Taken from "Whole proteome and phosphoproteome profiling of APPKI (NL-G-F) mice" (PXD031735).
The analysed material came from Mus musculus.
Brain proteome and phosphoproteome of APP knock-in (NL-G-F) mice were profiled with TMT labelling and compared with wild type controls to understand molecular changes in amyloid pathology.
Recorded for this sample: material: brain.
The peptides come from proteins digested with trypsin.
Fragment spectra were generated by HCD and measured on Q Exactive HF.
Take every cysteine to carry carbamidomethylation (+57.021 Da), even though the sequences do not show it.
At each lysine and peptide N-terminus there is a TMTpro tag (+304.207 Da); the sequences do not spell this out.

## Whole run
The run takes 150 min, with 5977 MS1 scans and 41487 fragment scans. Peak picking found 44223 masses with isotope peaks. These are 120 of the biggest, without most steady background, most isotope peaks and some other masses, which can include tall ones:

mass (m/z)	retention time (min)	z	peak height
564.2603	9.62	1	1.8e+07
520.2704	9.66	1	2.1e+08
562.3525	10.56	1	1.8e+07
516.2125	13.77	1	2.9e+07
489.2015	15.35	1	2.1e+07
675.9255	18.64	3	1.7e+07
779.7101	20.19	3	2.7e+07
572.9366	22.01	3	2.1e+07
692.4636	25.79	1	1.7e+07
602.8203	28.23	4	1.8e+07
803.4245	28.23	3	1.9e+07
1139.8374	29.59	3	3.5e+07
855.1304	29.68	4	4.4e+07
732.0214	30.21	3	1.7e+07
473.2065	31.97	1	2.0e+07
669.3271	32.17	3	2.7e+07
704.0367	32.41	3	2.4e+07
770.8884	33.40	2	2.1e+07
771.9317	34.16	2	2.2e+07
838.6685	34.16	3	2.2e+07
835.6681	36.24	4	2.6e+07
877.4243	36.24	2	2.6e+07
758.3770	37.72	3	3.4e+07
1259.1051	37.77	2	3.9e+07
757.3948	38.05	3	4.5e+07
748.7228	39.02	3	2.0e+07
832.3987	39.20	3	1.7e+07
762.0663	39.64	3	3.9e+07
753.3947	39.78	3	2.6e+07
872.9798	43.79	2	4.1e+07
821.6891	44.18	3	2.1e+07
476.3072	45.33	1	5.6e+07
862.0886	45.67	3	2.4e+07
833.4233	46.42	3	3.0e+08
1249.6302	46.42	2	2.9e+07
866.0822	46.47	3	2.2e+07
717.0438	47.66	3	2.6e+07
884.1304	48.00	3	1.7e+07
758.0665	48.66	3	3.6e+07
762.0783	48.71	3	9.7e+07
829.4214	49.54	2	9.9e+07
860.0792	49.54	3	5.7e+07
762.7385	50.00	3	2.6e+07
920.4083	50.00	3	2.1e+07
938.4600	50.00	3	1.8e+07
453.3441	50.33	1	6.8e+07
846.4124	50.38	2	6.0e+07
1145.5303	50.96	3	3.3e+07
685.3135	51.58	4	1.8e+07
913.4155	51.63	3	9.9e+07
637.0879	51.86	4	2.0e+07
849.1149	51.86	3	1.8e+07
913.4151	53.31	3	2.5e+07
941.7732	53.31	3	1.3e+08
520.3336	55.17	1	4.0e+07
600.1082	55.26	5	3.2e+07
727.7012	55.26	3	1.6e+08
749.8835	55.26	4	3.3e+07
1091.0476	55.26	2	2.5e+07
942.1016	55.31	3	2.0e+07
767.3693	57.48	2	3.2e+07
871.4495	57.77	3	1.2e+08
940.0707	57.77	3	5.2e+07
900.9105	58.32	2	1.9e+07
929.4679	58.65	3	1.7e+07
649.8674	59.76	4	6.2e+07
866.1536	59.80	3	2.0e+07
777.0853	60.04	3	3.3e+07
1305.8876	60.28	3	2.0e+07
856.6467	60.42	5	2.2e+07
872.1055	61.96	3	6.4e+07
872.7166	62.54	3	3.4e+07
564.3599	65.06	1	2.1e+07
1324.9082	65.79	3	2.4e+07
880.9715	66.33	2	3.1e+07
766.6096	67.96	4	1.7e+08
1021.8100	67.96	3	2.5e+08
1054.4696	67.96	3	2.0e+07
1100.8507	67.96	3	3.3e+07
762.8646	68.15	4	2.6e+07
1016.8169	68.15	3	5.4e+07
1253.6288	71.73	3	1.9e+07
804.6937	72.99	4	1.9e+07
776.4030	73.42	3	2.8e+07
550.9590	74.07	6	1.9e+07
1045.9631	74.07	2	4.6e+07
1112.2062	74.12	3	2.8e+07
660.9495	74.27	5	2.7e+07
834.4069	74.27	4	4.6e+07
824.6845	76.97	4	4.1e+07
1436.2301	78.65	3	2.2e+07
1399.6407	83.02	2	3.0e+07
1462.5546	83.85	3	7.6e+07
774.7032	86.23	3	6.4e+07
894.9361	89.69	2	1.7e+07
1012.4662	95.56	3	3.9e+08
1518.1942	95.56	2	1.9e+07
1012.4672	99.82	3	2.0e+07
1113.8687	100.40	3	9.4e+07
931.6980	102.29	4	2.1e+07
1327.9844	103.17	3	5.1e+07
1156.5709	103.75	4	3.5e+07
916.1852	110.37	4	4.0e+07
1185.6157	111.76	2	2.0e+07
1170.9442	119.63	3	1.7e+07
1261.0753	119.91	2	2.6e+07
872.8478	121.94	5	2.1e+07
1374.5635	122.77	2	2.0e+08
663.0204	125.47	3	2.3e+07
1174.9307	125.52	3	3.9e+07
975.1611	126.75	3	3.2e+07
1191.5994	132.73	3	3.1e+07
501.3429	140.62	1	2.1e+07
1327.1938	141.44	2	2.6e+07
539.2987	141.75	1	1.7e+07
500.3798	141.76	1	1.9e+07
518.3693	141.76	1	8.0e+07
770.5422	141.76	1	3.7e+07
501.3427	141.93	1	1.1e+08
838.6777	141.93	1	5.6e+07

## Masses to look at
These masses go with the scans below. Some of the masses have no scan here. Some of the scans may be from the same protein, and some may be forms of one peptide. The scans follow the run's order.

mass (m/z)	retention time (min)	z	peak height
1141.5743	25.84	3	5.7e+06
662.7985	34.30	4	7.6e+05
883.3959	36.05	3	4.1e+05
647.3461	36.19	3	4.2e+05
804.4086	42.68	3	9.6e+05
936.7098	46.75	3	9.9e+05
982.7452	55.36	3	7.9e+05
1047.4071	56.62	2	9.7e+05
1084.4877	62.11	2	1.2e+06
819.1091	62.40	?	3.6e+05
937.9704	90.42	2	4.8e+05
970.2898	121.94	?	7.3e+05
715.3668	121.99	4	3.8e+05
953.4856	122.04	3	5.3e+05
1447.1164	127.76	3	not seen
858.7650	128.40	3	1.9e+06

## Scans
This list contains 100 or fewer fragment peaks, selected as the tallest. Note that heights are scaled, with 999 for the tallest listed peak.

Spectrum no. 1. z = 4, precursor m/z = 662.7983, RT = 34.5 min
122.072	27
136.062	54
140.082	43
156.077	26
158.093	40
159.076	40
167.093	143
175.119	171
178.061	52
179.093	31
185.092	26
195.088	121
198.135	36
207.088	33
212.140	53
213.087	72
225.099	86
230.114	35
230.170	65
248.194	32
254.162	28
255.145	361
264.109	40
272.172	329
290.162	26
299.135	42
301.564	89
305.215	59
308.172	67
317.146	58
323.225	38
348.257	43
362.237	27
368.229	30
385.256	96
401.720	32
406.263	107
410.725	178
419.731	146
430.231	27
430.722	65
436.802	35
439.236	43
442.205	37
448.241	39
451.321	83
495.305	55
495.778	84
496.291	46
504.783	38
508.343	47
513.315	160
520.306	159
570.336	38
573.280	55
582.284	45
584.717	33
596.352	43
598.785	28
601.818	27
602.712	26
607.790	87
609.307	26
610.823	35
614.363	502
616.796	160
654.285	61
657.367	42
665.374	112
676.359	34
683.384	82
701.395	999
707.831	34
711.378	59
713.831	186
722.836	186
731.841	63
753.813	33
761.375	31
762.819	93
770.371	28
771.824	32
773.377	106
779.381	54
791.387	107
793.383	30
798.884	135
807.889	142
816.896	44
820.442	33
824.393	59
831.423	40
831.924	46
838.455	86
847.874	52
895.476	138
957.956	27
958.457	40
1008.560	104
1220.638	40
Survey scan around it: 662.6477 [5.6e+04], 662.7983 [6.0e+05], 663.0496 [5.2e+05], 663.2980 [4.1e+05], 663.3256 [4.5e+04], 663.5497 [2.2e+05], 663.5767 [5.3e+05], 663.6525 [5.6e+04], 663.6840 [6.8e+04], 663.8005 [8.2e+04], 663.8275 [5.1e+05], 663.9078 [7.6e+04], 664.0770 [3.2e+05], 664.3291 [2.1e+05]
Proposed sequence: TNS[+79.9663]SDSERS[+79.9663]PDLGHSTQIPR (45%); alternatively TNSS[+79.9663]DSERS[+79.9663]PDLGHSTQIPR (40%)
The peaks do not settle the modification site.
Peaks accounted for, assuming the first:
175.119 → y(1)
272.172 → y(2)
385.256 → y(3)
513.315 → y(4)
614.363 → y(5)
701.395 → y(6)
838.455 → y(7)
419.731 → y(7)++
895.476 → y(8)
448.241 → y(8)++
1008.560 → y(9)
504.783 → y(9)++
1220.638 → y(11)
610.823 → y(11)++
406.263 → b(1)
520.306 → b(2)
158.093 → y(1)-NH3
254.162 → y(2)-H2O
255.145 → y(2)-NH3
368.229 → y(3)-NH3
495.305 → y(4)-H2O
496.291 → y(4)-NH3
596.352 → y(5)-H2O
683.384 → y(6)-H2O
820.442 → y(7)-H2O
410.725 → y(7)-H2O++
439.236 → y(8)-H2O++
495.778 → y(9)-H2O++
601.818 → y(11)-H2O++
831.423 → y(15)-H3PO4++
676.359 → b(4)-H3PO4
791.387 → b(5)-H3PO4
582.284 → b(8)-H3PO4++
771.824 → b(11)-H3PO4++
167.093 → int GH-CO
185.092 → int PD-CO
195.088 → int GH
207.088 → int HS-H2O
213.087 → int PD
225.099 → int HS
230.114 → int TQ
299.135 → int STQ-H2O
308.172 → int LGH
317.146 → int STQ
430.231 → int STQI
305.215 → tag ion
831.924 → y(15)-H3PO4++ iso1

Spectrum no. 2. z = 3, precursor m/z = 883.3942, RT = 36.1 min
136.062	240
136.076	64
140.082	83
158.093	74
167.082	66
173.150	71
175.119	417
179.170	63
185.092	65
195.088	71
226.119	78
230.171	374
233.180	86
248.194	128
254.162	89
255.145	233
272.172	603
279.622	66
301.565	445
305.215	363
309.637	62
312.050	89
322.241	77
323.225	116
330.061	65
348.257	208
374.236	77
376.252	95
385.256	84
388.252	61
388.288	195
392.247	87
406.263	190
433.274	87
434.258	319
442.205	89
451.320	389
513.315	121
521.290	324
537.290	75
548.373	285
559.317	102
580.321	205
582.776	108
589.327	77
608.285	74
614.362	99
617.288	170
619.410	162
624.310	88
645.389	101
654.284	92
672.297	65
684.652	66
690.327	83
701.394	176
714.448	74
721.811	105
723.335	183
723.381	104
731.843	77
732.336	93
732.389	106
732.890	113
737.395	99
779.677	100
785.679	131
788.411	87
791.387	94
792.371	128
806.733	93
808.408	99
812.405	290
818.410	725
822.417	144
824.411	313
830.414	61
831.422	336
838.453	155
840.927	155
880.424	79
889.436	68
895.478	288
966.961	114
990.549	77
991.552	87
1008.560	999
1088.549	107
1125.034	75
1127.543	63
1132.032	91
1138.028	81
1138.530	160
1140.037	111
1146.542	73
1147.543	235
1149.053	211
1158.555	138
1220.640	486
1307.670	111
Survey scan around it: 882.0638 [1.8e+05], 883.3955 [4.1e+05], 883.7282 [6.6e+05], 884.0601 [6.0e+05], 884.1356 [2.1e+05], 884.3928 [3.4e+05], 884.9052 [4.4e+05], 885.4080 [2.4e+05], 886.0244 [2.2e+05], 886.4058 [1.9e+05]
Proposed sequence: TNS[+79.9663]SDS[+79.9663]ERSPDLGHSTQIPR (45%); alternatively TNS[+79.9663]SDSERS[+79.9663]PDLGHSTQIPR (20%); alternatively TNSS[+79.9663]DS[+79.9663]ERSPDLGHSTQIPR (10%); alternatively TNSS[+79.9663]DSERS[+79.9663]PDLGHSTQIPR (10%)
The peaks do not settle the modification site.
Peaks accounted for, assuming the first:
175.119 → y(1)
272.172 → y(2)
385.256 → y(3)
513.315 → y(4)
614.362 → y(5)
701.394 → y(6)
838.453 → y(7)
895.478 → y(8)
1008.560 → y(9)
1220.640 → y(11)
1307.670 → y(12)
732.389 → y(13)++
406.263 → b(1)
158.093 → y(1)-NH3
254.162 → y(2)-H2O
255.145 → y(2)-NH3
990.549 → y(9)-H2O
723.381 → y(13)-H2O++
831.422 → y(15)-H3PO4++
589.327 → b(3)-H3PO4
791.387 → b(5)-H3PO4
305.215 → tag ion
732.890 → y(13)++ iso1
991.552 → y(9)-H2O iso1

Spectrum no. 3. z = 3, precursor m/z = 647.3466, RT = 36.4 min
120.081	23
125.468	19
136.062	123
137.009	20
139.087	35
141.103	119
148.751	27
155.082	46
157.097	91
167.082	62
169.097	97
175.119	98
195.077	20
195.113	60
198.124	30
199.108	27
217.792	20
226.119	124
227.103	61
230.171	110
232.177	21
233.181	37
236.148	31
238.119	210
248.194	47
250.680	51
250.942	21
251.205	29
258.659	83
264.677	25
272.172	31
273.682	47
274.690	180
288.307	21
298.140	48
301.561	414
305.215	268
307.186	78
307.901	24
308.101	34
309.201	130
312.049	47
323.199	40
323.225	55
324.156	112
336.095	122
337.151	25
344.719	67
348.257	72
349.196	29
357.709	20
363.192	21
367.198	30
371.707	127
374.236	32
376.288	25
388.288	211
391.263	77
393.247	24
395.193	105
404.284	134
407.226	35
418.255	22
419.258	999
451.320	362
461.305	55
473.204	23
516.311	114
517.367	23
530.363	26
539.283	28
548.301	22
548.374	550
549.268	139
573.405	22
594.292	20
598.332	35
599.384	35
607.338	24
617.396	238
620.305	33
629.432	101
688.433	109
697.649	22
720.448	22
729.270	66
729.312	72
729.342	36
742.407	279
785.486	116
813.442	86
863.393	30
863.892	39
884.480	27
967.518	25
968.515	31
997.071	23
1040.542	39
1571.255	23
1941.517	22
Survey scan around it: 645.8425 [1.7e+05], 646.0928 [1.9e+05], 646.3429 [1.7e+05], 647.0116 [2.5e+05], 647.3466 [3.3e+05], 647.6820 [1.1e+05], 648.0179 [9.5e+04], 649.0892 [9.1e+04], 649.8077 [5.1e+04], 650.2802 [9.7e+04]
Proposed sequence: NPPEAATAPAS[+79.9663]PK isolated at M+1 (95%)
Peaks accounted for:
451.320 → y(1)
548.374 → y(2)
274.690 → y(2)++
419.258 → b(1)
516.311 → b(2)
742.407 → b(4)
813.442 → b(5)
884.480 → b(6)
530.363 → y(2)-H2O
617.396 → y(3)-H3PO4
309.201 → y(3)-H3PO4++
688.433 → y(4)-H3PO4
344.719 → y(4)-H3PO4++
785.486 → y(5)-H3PO4
393.247 → y(5)-H3PO4++
967.518 → b(7)-H2O
391.263 → a(1)
141.103 → int AP-CO
169.097 → int AP
195.113 → int PP
199.108 → int PE-CO
227.103 → int PE
298.140 → int PEA
324.156 → int PPE
336.095 → int PAS[+79.9663]
395.193 → int PPEA
305.215 → tag ion
968.515 → b(7)-H2O iso1

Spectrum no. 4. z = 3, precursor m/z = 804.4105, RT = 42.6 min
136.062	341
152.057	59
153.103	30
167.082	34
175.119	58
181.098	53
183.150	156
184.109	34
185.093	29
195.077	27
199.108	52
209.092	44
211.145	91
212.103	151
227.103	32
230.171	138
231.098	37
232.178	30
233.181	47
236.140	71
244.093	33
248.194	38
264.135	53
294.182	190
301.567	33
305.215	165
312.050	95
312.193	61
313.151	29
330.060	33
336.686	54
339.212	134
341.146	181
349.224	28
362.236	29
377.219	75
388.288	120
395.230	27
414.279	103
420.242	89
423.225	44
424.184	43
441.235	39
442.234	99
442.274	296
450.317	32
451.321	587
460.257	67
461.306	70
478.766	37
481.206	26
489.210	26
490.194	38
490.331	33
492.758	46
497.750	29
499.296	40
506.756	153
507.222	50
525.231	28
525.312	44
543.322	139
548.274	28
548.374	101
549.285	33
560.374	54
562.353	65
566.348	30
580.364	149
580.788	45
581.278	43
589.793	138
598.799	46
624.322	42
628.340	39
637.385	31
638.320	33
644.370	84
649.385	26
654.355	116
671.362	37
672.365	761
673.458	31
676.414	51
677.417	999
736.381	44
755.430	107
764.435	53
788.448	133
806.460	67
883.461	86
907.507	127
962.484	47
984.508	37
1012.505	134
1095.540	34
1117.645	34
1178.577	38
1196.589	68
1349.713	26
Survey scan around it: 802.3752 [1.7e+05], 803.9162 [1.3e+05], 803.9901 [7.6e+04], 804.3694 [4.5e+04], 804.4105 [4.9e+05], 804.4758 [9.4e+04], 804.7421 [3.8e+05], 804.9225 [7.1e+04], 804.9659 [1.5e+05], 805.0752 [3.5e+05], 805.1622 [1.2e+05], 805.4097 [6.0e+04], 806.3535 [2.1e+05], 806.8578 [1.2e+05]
Proposed sequence: HTEPNET[+79.9663]TPLTEPEK (55%); alternatively HTEPNETT[+79.9663]PLTEPEK (35%)
The peaks do not settle the modification site.
Peaks accounted for, assuming the first:
451.321 → y(1)
580.364 → y(2)
677.417 → y(3)
339.212 → y(3)++
806.460 → y(4)
907.507 → y(5)
1117.645 → y(7)
442.274 → b(1)
543.322 → b(2)
672.365 → b(3)
336.686 → b(3)++
883.461 → b(5)
442.234 → b(5)++
1012.505 → b(6)
506.756 → b(6)++
562.353 → y(2)-H2O
788.448 → y(4)-H2O
525.312 → b(2)-H2O
654.355 → b(3)-H2O
497.750 → b(6)-H2O++
1095.540 → b(7)-H3PO4
548.274 → b(7)-H3PO4++
1196.589 → b(8)-H3PO4
598.799 → b(8)-H3PO4++
414.279 → a(1)
644.370 → a(3)
984.508 → a(6)
181.098 → int TP-H2O
183.150 → int PL-CO
184.109 → int PN-CO
199.108 → int TP
209.092 → int EP-H2O
211.145 → int PL
212.103 → int PN
227.103 → int EP
231.098 → int TE
244.093 → int NE
294.182 → int TPL-H2O
312.193 → int TPL
341.146 → int EPN
441.235 → int PLTE
305.215 → tag ion

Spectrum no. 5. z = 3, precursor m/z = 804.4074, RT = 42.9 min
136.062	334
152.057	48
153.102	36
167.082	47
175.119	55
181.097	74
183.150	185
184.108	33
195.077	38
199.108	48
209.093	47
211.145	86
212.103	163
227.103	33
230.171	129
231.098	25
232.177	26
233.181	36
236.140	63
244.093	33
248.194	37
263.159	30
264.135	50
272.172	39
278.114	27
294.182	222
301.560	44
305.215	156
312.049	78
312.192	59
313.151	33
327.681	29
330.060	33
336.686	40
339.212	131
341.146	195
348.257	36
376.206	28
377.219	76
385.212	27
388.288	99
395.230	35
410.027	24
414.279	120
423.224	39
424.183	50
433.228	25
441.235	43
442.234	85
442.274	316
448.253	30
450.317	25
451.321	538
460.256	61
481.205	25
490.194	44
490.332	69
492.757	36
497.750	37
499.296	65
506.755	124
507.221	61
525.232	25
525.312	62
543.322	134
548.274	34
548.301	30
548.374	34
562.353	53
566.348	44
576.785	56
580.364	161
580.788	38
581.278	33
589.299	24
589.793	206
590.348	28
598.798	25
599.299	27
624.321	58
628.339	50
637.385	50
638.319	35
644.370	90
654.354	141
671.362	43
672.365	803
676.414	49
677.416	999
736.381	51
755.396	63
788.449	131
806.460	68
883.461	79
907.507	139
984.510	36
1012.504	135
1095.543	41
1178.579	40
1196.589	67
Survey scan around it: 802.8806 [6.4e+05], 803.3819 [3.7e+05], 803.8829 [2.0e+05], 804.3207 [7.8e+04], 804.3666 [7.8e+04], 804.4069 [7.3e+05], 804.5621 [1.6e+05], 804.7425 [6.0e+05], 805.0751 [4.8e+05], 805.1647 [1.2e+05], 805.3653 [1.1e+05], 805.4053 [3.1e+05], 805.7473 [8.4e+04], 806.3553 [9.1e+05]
Proposed sequence: HTEPNET[+79.9663]TPLTEPEK (65%); alternatively HTEPNETT[+79.9663]PLTEPEK (35%)
The peaks do not settle the modification site.
Peaks accounted for, assuming the first:
451.321 → y(1)
580.364 → y(2)
677.416 → y(3)
339.212 → y(3)++
806.460 → y(4)
907.507 → y(5)
442.274 → b(1)
543.322 → b(2)
672.365 → b(3)
336.686 → b(3)++
385.212 → b(4)++
883.461 → b(5)
442.234 → b(5)++
1012.504 → b(6)
506.755 → b(6)++
562.353 → y(2)-H2O
788.449 → y(4)-H2O
525.312 → b(2)-H2O
263.159 → b(2)-H2O++
654.354 → b(3)-H2O
327.681 → b(3)-H2O++
376.206 → b(4)-H2O++
433.228 → b(5)-H2O++
497.750 → b(6)-H2O++
1095.543 → b(7)-H3PO4
548.274 → b(7)-H3PO4++
1196.589 → b(8)-H3PO4
598.798 → b(8)-H3PO4++
414.279 → a(1)
644.370 → a(3)
984.510 → a(6)
181.097 → int TP-H2O
183.150 → int PL-CO
184.108 → int PN-CO
199.108 → int TP
209.093 → int EP-H2O
211.145 → int PL
212.103 → int PN
227.103 → int EP
231.098 → int TE
244.093 → int NE
294.182 → int TPL-H2O
312.192 → int TPL
341.146 → int EPN
441.235 → int PLTE
305.215 → tag ion
599.299 → b(8)-H3PO4++ iso1

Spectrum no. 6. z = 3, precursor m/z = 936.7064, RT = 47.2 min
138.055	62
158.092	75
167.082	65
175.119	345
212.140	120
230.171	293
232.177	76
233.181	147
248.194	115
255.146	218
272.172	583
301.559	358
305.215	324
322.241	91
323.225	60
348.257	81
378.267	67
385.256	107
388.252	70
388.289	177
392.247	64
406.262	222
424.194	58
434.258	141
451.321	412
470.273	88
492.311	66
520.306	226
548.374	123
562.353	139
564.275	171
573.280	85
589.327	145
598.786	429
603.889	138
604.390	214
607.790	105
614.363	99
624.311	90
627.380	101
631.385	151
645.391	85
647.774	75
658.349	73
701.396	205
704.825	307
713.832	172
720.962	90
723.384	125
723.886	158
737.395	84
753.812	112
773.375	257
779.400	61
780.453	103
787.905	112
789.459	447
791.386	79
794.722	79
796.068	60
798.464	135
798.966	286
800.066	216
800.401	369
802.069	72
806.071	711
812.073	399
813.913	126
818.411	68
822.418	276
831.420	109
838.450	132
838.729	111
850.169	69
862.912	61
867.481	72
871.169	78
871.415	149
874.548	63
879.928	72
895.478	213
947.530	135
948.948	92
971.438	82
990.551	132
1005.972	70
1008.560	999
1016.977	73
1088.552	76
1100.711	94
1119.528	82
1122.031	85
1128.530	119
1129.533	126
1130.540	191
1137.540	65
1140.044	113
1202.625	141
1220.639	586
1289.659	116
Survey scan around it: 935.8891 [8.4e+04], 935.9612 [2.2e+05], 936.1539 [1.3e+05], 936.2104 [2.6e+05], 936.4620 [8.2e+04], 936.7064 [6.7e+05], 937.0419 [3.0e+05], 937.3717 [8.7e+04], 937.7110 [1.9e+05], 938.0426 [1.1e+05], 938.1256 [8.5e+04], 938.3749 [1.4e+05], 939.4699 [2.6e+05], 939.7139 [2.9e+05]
Proposed sequence: TNS[+79.9663]S[+79.9663]DS[+79.9663]ERS[+79.9663]PDLGHSTQIPR (99%)
Peaks accounted for:
175.119 → y(1)
272.172 → y(2)
385.256 → y(3)
614.363 → y(5)
701.396 → y(6)
838.450 → y(7)
895.478 → y(8)
1008.560 → y(9)
1220.639 → y(11)
406.262 → b(1)
520.306 → b(2)
158.092 → y(1)-NH3
255.146 → y(2)-NH3
990.551 → y(9)-H2O
1202.625 → y(11)-H2O
1289.659 → y(12)-H3PO4
723.384 → y(13)-H3PO4++
787.905 → y(14)-H3PO4++
589.327 → b(3)-H3PO4
378.267 → a(1)
492.311 → a(2)
305.215 → tag ion
723.886 → y(13)-H3PO4++ iso1

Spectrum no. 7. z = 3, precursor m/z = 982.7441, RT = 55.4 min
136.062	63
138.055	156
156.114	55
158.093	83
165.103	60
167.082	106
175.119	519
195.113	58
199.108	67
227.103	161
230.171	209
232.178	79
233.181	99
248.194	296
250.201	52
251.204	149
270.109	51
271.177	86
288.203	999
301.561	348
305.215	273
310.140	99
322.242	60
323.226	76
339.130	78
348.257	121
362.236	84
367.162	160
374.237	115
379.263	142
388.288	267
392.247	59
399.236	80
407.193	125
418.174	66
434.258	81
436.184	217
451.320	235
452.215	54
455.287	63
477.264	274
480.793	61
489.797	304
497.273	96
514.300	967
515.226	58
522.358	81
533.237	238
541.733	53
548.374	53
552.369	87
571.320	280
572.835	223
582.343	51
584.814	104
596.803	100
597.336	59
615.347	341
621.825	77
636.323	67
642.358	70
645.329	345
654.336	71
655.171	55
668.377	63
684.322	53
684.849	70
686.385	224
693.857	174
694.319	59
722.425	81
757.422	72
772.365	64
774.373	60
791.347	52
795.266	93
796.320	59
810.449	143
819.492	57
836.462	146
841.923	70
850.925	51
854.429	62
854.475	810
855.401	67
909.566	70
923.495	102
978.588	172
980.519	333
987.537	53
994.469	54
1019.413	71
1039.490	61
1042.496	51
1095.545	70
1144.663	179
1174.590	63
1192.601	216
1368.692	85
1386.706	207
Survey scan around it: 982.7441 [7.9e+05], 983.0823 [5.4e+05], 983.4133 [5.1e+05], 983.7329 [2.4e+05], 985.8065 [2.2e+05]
Proposed sequence: no peptide assigned

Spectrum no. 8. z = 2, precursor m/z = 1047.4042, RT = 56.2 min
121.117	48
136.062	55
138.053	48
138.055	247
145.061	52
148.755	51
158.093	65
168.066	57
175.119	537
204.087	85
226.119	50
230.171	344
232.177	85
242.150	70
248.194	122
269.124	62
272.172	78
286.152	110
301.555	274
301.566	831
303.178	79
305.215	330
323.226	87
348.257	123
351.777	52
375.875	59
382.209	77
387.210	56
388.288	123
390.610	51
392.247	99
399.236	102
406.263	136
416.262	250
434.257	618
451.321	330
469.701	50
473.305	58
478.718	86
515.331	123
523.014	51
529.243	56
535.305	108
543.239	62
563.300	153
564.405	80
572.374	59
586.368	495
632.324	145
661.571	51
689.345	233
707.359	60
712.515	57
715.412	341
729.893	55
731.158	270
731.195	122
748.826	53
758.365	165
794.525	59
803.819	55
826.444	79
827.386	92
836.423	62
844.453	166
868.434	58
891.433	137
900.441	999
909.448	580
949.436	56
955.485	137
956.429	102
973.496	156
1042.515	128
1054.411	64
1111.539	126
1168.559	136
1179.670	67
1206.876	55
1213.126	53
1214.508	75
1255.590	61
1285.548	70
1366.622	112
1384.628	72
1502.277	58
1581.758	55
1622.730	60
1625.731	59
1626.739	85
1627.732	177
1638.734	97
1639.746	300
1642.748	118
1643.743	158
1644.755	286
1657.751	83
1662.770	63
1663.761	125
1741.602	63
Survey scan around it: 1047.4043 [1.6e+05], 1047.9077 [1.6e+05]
Proposed sequence: EES[+79.9663]GS[+79.9663]S[+79.9663]EEEAVLQR (98%)
Peaks accounted for:
175.119 → y(1)
303.178 → y(2)
416.262 → y(3)
515.331 → y(4)
586.368 → y(5)
715.412 → y(6)
844.453 → y(7)
973.496 → y(8)
434.257 → b(1)
563.300 → b(2)
158.093 → y(1)-NH3
286.152 → y(2)-NH3
399.236 → y(3)-NH3
826.444 → y(7)-H2O
955.485 → y(8)-H2O
1042.515 → y(9)-H3PO4
632.324 → b(3)-H3PO4
689.345 → b(4)-H3PO4
406.263 → a(1)
535.305 → a(2)
305.215 → tag ion

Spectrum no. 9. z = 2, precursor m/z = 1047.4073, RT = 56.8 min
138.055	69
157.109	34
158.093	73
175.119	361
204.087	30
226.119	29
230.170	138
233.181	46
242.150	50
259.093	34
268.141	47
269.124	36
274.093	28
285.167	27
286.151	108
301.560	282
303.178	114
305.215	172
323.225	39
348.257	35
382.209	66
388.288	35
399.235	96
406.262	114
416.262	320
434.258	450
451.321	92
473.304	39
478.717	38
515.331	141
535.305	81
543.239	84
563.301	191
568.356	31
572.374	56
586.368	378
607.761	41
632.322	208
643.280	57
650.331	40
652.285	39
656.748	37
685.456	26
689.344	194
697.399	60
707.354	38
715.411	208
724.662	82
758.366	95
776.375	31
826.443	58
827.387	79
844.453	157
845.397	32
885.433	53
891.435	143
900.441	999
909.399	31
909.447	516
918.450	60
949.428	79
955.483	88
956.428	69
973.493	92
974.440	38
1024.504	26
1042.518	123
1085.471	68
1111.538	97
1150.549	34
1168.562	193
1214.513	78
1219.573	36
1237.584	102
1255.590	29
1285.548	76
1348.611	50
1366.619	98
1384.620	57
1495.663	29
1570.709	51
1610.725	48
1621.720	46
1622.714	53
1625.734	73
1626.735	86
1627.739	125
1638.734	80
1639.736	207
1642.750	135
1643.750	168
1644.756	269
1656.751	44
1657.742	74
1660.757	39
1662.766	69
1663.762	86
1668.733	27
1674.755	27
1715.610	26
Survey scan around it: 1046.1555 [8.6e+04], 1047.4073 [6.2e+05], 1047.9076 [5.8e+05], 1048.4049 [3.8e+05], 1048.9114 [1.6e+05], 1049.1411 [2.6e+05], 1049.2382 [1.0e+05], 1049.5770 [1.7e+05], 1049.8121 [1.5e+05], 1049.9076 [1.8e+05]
Same precursor as scan 8. The peaks in common include that scan's y(1), y(2), y(3), y(4), y(5), y(6), y(7) and y(8).
Proposed sequence: EES[+79.9663]GS[+79.9663]S[+79.9663]EEEAVLQR (65%)
Peaks accounted for:
175.119 → y(1)
303.178 → y(2)
416.262 → y(3)
515.331 → y(4)
586.368 → y(5)
715.411 → y(6)
844.453 → y(7)
973.493 → y(8)
434.258 → b(1)
563.301 → b(2)
157.109 → y(1)-H2O
158.093 → y(1)-NH3
285.167 → y(2)-H2O
286.151 → y(2)-NH3
399.235 → y(3)-NH3
697.399 → y(6)-H2O
826.443 → y(7)-H2O
955.483 → y(8)-H2O
1042.518 → y(9)-H3PO4
632.322 → b(3)-H3PO4
689.344 → b(4)-H3PO4
406.262 → a(1)
535.305 → a(2)
305.215 → tag ion

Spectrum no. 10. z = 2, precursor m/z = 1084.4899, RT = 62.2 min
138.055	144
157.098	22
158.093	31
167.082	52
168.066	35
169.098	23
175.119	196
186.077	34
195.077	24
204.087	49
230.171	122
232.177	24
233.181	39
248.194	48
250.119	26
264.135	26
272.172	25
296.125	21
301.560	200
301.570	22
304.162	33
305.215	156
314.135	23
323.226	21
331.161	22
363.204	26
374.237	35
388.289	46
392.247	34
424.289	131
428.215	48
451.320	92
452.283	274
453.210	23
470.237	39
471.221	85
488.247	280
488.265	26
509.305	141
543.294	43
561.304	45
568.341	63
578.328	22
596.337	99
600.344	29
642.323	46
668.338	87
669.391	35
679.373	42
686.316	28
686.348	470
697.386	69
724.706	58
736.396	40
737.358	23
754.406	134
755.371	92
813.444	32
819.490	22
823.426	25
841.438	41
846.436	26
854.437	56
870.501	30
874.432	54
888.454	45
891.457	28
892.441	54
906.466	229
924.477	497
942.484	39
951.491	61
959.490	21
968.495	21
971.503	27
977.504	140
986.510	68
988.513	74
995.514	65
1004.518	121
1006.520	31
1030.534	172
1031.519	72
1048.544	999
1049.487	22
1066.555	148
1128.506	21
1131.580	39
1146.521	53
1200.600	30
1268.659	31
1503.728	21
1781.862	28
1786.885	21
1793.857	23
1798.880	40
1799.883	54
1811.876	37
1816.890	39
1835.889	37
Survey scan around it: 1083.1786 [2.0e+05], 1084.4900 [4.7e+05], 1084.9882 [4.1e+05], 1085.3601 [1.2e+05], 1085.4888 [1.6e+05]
Proposed sequence: FGSTGST[+79.9663]PPVS[+79.9663]PTPSER (95%)
Peaks accounted for:
175.119 → y(1)
304.162 → y(2)
488.247 → y(4)
686.348 → y(6)
1146.521 → y(10)
452.283 → b(1)
509.305 → b(2)
596.337 → b(3)
697.386 → b(4)
754.406 → b(5)
841.438 → b(6)
158.093 → y(1)-NH3
470.237 → y(4)-H2O
471.221 → y(4)-NH3
668.338 → y(6)-H2O
755.371 → y(7)-H3PO4
854.437 → y(8)-H3PO4
951.491 → y(9)-H3PO4
1048.544 → y(10)-H3PO4
1128.506 → y(10)-H2O
578.328 → b(3)-H2O
679.373 → b(4)-H2O
736.396 → b(5)-H2O
823.426 → b(6)-H2O
924.477 → b(7)-H3PO4
424.289 → a(1)
568.341 → a(3)
669.391 → a(4)
813.444 → a(6)
296.125 → int PSE-H2O
314.135 → int PSE
305.215 → tag ion

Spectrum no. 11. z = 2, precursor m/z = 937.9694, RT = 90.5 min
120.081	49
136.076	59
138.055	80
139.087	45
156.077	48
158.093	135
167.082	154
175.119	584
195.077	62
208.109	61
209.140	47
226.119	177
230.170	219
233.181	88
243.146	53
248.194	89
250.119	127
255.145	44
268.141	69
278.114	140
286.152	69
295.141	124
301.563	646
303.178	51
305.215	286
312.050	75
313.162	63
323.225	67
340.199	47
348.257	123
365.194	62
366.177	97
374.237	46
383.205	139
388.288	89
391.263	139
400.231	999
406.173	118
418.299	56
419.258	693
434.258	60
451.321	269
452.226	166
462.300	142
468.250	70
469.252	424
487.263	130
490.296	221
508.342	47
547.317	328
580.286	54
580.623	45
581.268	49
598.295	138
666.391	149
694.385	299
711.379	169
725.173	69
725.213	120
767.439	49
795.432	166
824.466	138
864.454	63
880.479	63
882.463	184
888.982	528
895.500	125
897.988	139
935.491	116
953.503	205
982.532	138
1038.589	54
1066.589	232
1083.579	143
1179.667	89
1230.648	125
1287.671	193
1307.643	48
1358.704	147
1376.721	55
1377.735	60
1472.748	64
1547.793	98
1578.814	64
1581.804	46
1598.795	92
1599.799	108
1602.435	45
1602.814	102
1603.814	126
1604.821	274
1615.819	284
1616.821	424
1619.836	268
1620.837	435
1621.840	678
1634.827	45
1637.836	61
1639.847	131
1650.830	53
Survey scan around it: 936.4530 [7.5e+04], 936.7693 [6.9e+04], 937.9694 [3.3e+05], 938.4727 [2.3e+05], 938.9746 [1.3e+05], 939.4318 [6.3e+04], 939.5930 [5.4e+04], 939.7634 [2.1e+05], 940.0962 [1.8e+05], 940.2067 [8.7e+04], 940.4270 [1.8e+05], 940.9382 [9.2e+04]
Proposed sequence: NAGFTSALLES[+79.9663]PQR (99%)
Peaks accounted for:
175.119 → y(1)
303.178 → y(2)
400.231 → y(3)
419.258 → b(1)
490.296 → b(2)
547.317 → b(3)
694.385 → b(4)
795.432 → b(5)
882.463 → b(6)
953.503 → b(7)
1066.589 → b(8)
1179.667 → b(9)
158.093 → y(1)-NH3
286.152 → y(2)-NH3
383.205 → y(3)-NH3
469.252 → y(4)-H3PO4
598.295 → y(5)-H3PO4
711.379 → y(6)-H3PO4
824.466 → y(7)-H3PO4
895.500 → y(8)-H3PO4
982.532 → y(9)-H3PO4
1083.579 → y(10)-H3PO4
1230.648 → y(11)-H3PO4
1287.671 → y(12)-H3PO4
1358.704 → y(13)-H3PO4
864.454 → b(6)-H2O
935.491 → b(7)-H2O
1377.735 → b(11)-H3PO4
391.263 → a(1)
462.300 → a(2)
666.391 → a(4)
767.439 → a(5)
1038.589 → a(8)
888.982 → precursor-H3PO4++
226.119 → int PQ
120.081 → imm. F
305.215 → tag ion

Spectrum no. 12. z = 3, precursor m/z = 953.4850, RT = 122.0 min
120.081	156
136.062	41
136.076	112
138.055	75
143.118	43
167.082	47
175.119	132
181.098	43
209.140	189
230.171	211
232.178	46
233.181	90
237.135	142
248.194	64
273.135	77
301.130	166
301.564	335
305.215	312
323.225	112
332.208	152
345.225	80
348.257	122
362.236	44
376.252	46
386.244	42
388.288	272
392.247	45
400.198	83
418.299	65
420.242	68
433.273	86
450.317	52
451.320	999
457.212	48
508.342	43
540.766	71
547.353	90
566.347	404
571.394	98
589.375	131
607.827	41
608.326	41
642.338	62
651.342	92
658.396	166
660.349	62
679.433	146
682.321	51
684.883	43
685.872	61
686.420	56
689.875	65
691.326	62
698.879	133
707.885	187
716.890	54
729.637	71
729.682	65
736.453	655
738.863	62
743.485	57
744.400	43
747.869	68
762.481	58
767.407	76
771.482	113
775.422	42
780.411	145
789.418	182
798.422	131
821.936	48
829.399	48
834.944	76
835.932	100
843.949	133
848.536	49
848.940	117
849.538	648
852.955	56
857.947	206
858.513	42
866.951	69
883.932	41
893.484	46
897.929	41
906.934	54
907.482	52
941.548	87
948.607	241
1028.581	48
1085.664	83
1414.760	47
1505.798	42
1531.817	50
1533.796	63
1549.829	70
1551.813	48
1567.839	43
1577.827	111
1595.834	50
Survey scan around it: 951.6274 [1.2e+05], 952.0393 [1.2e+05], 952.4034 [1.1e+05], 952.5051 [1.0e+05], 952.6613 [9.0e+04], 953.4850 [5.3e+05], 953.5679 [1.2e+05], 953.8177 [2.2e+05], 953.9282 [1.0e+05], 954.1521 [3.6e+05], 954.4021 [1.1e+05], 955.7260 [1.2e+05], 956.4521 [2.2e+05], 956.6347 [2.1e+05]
Proposed sequence: QRS[+79.9663]LSTSGESLY[+79.9663]HVLGLDK (85%)
Peaks accounted for:
451.320 → y(1)
566.347 → y(2)
679.433 → y(3)
736.453 → y(4)
849.538 → y(5)
948.607 → y(6)
1085.664 → y(7)
857.947 → y(12)++
433.273 → b(1)
589.375 → b(2)
848.940 → y(12)-H2O++
658.396 → b(3)-H3PO4
771.482 → b(4)-H3PO4
386.244 → b(4)-H3PO4++
858.513 → b(5)-H3PO4
660.349 → b(10)-H3PO4++
716.890 → b(11)-H3PO4++
906.934 → b(13)-H3PO4++
136.076 → imm. Y
305.215 → tag ion

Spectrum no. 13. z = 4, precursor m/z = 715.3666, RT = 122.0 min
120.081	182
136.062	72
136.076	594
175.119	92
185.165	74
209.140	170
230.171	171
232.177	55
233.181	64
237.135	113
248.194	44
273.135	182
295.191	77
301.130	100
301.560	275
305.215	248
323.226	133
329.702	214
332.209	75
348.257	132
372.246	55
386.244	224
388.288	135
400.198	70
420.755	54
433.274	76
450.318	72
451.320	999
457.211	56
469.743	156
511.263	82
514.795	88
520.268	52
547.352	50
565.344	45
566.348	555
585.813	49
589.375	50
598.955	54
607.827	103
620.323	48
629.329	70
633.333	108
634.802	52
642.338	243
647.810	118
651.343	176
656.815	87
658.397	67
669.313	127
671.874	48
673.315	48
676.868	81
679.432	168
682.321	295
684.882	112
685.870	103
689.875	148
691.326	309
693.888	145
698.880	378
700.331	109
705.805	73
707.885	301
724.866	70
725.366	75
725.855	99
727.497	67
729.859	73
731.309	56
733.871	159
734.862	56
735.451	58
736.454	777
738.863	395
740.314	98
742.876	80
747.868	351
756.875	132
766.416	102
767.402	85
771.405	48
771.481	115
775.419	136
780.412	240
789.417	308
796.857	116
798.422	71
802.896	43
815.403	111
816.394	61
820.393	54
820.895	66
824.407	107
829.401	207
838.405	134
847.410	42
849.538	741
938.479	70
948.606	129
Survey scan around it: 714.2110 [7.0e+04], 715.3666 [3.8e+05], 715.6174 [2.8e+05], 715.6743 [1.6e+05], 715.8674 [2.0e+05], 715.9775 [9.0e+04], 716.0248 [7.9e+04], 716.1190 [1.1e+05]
The same neutral mass as scan 12, at another charge and at about the same time. A modification may sit on another residue here, which would move the fragments between the two sites. Recurring here: scan 12's b(1), b(2), y(1), y(2), y(3), y(4), y(5) and y(6).
Proposed sequence: QRS[+79.9663]LS[+79.9663]TSGESLYHVLGLDK (95%)
Peaks accounted for:
451.320 → y(1)
566.348 → y(2)
679.432 → y(3)
736.454 → y(4)
849.538 → y(5)
948.606 → y(6)
433.274 → b(1)
589.375 → b(2)
295.191 → b(2)++
705.805 → b(9)++
658.397 → b(3)-H3PO4
329.702 → b(3)-H3PO4++
771.481 → b(4)-H3PO4
386.244 → b(4)-H3PO4++
938.479 → b(5)-H3PO4
469.743 → b(5)-H3PO4++
520.268 → b(6)-H3PO4++
656.815 → b(9)-H3PO4++
700.331 → b(10)-H3PO4++
740.314 → b(10)-H2O++
756.875 → b(11)-H3PO4++
796.857 → b(11)-H2O++
838.405 → b(12)-H3PO4++
400.198 → int YHV
136.076 → imm. Y
305.215 → tag ion

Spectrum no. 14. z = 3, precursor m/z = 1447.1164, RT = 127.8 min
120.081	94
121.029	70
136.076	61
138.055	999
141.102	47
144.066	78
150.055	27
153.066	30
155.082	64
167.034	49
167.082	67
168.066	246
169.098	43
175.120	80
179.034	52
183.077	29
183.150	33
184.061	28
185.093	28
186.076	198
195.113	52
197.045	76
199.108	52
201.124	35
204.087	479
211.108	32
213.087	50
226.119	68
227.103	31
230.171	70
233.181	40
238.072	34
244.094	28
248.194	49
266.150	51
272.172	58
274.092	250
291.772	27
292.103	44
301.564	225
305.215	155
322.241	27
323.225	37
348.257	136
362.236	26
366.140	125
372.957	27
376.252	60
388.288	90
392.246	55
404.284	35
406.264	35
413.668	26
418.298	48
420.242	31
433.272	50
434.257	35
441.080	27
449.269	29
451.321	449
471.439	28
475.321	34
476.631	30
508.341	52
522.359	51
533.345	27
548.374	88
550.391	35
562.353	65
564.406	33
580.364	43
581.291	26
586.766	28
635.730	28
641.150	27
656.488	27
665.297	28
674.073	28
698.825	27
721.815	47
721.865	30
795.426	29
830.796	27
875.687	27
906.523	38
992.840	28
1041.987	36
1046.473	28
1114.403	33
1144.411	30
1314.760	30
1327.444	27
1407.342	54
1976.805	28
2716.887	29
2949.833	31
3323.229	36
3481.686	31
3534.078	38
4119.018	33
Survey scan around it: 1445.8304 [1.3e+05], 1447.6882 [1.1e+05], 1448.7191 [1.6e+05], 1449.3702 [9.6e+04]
Proposed sequence: no peptide assigned

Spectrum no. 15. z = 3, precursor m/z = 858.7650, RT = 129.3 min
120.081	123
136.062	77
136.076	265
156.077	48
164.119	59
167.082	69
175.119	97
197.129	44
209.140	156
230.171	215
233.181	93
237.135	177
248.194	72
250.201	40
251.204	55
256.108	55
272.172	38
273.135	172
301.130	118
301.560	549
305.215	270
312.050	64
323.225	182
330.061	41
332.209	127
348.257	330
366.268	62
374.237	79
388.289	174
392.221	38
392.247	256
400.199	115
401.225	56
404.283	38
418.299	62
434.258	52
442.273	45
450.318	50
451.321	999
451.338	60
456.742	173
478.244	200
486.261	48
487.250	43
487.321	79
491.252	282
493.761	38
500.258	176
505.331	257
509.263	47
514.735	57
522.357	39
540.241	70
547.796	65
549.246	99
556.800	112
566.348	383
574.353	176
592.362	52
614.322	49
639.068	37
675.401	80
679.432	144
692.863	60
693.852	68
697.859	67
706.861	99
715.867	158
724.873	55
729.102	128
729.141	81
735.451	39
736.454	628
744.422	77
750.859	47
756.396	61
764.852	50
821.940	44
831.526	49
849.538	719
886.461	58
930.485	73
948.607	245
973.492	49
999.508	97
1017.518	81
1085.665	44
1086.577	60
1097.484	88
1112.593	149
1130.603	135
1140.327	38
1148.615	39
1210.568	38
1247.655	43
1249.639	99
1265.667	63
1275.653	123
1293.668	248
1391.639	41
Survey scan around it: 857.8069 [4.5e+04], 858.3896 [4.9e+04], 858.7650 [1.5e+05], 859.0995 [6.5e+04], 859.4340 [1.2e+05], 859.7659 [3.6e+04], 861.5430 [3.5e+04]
Against scan 12, the neutral mass is about 284.16 Da lighter. The peaks in common include that scan's y(1), y(2), y(3), y(4), y(5), y(6) and y(7).
Proposed sequence: SLST[+79.9663]S[+79.9663]GESLYHVLGLDK (55%); alternatively SLST[+79.9663]SGESLY[+79.9663]HVLGLDK (10%); alternatively SLS[+79.9663]TS[+79.9663]GESLYHVLGLDK (10%); alternatively SLSTS[+79.9663]GESLY[+79.9663]HVLGLDK (10%)
The peaks do not settle the modification site.
Peaks accounted for, assuming the first:
451.321 → y(1)
566.348 → y(2)
679.432 → y(3)
736.454 → y(4)
849.538 → y(5)
948.607 → y(6)
1085.665 → y(7)
392.247 → b(1)
505.331 → b(2)
592.362 → b(3)
831.526 → y(5)-H2O
487.321 → b(2)-H2O
574.353 → b(3)-H2O
675.401 → b(4)-H3PO4
1391.639 → b(10)-H3PO4
764.852 → b(11)-H3PO4++
400.199 → int YHV
136.076 → imm. Y
305.215 → tag ion

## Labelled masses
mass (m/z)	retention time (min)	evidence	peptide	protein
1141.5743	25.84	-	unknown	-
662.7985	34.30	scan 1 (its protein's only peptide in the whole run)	TNS[+79.9663]SDSERS[+79.9663]PDLGHSTQIPR (site uncertain)	Pacs1 (rests on one peptide)
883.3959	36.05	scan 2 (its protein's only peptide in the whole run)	TNS[+79.9663]SDS[+79.9663]ERSPDLGHSTQIPR (site uncertain)	Pacs1 (rests on one peptide)
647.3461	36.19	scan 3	NPPEAATAPAS[+79.9663]PK isolated at M+1	Ncam1
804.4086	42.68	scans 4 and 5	HTEPNET[+79.9663]TPLTEPEK (site uncertain)	a variant or close relative of Ncam1
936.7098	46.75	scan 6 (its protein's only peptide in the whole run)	TNS[+79.9663]S[+79.9663]DS[+79.9663]ERS[+79.9663]PDLGHSTQIPR	Pacs1 (rests on one peptide)
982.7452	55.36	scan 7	unknown	-
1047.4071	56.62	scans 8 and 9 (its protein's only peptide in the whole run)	EES[+79.9663]GS[+79.9663]S[+79.9663]EEEAVLQR	Hirip3 (rests on one peptide)
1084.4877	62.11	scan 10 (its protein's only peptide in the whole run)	FGSTGST[+79.9663]PPVS[+79.9663]PTPSER	Mrtfa (rests on one peptide)
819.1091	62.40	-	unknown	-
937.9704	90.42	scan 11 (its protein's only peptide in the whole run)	NAGFTSALLES[+79.9663]PQR	Lmtk2 (rests on one peptide)
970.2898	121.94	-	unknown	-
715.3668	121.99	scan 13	QRS[+79.9663]LS[+79.9663]TSGESLYHVLGLDK	Dnajc5
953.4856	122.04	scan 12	QRS[+79.9663]LSTSGESLY[+79.9663]HVLGLDK	Dnajc5
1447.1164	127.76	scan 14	unknown	-
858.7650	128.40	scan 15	SLST[+79.9663]S[+79.9663]GESLYHVLGLDK (uncertain)	Dnajc5, if the peptide is right

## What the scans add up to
- Scans 3, 4 and 5: 2 peptides of Neural cell adhesion molecule 1 (Ncam1, P13595) or of its close relatives.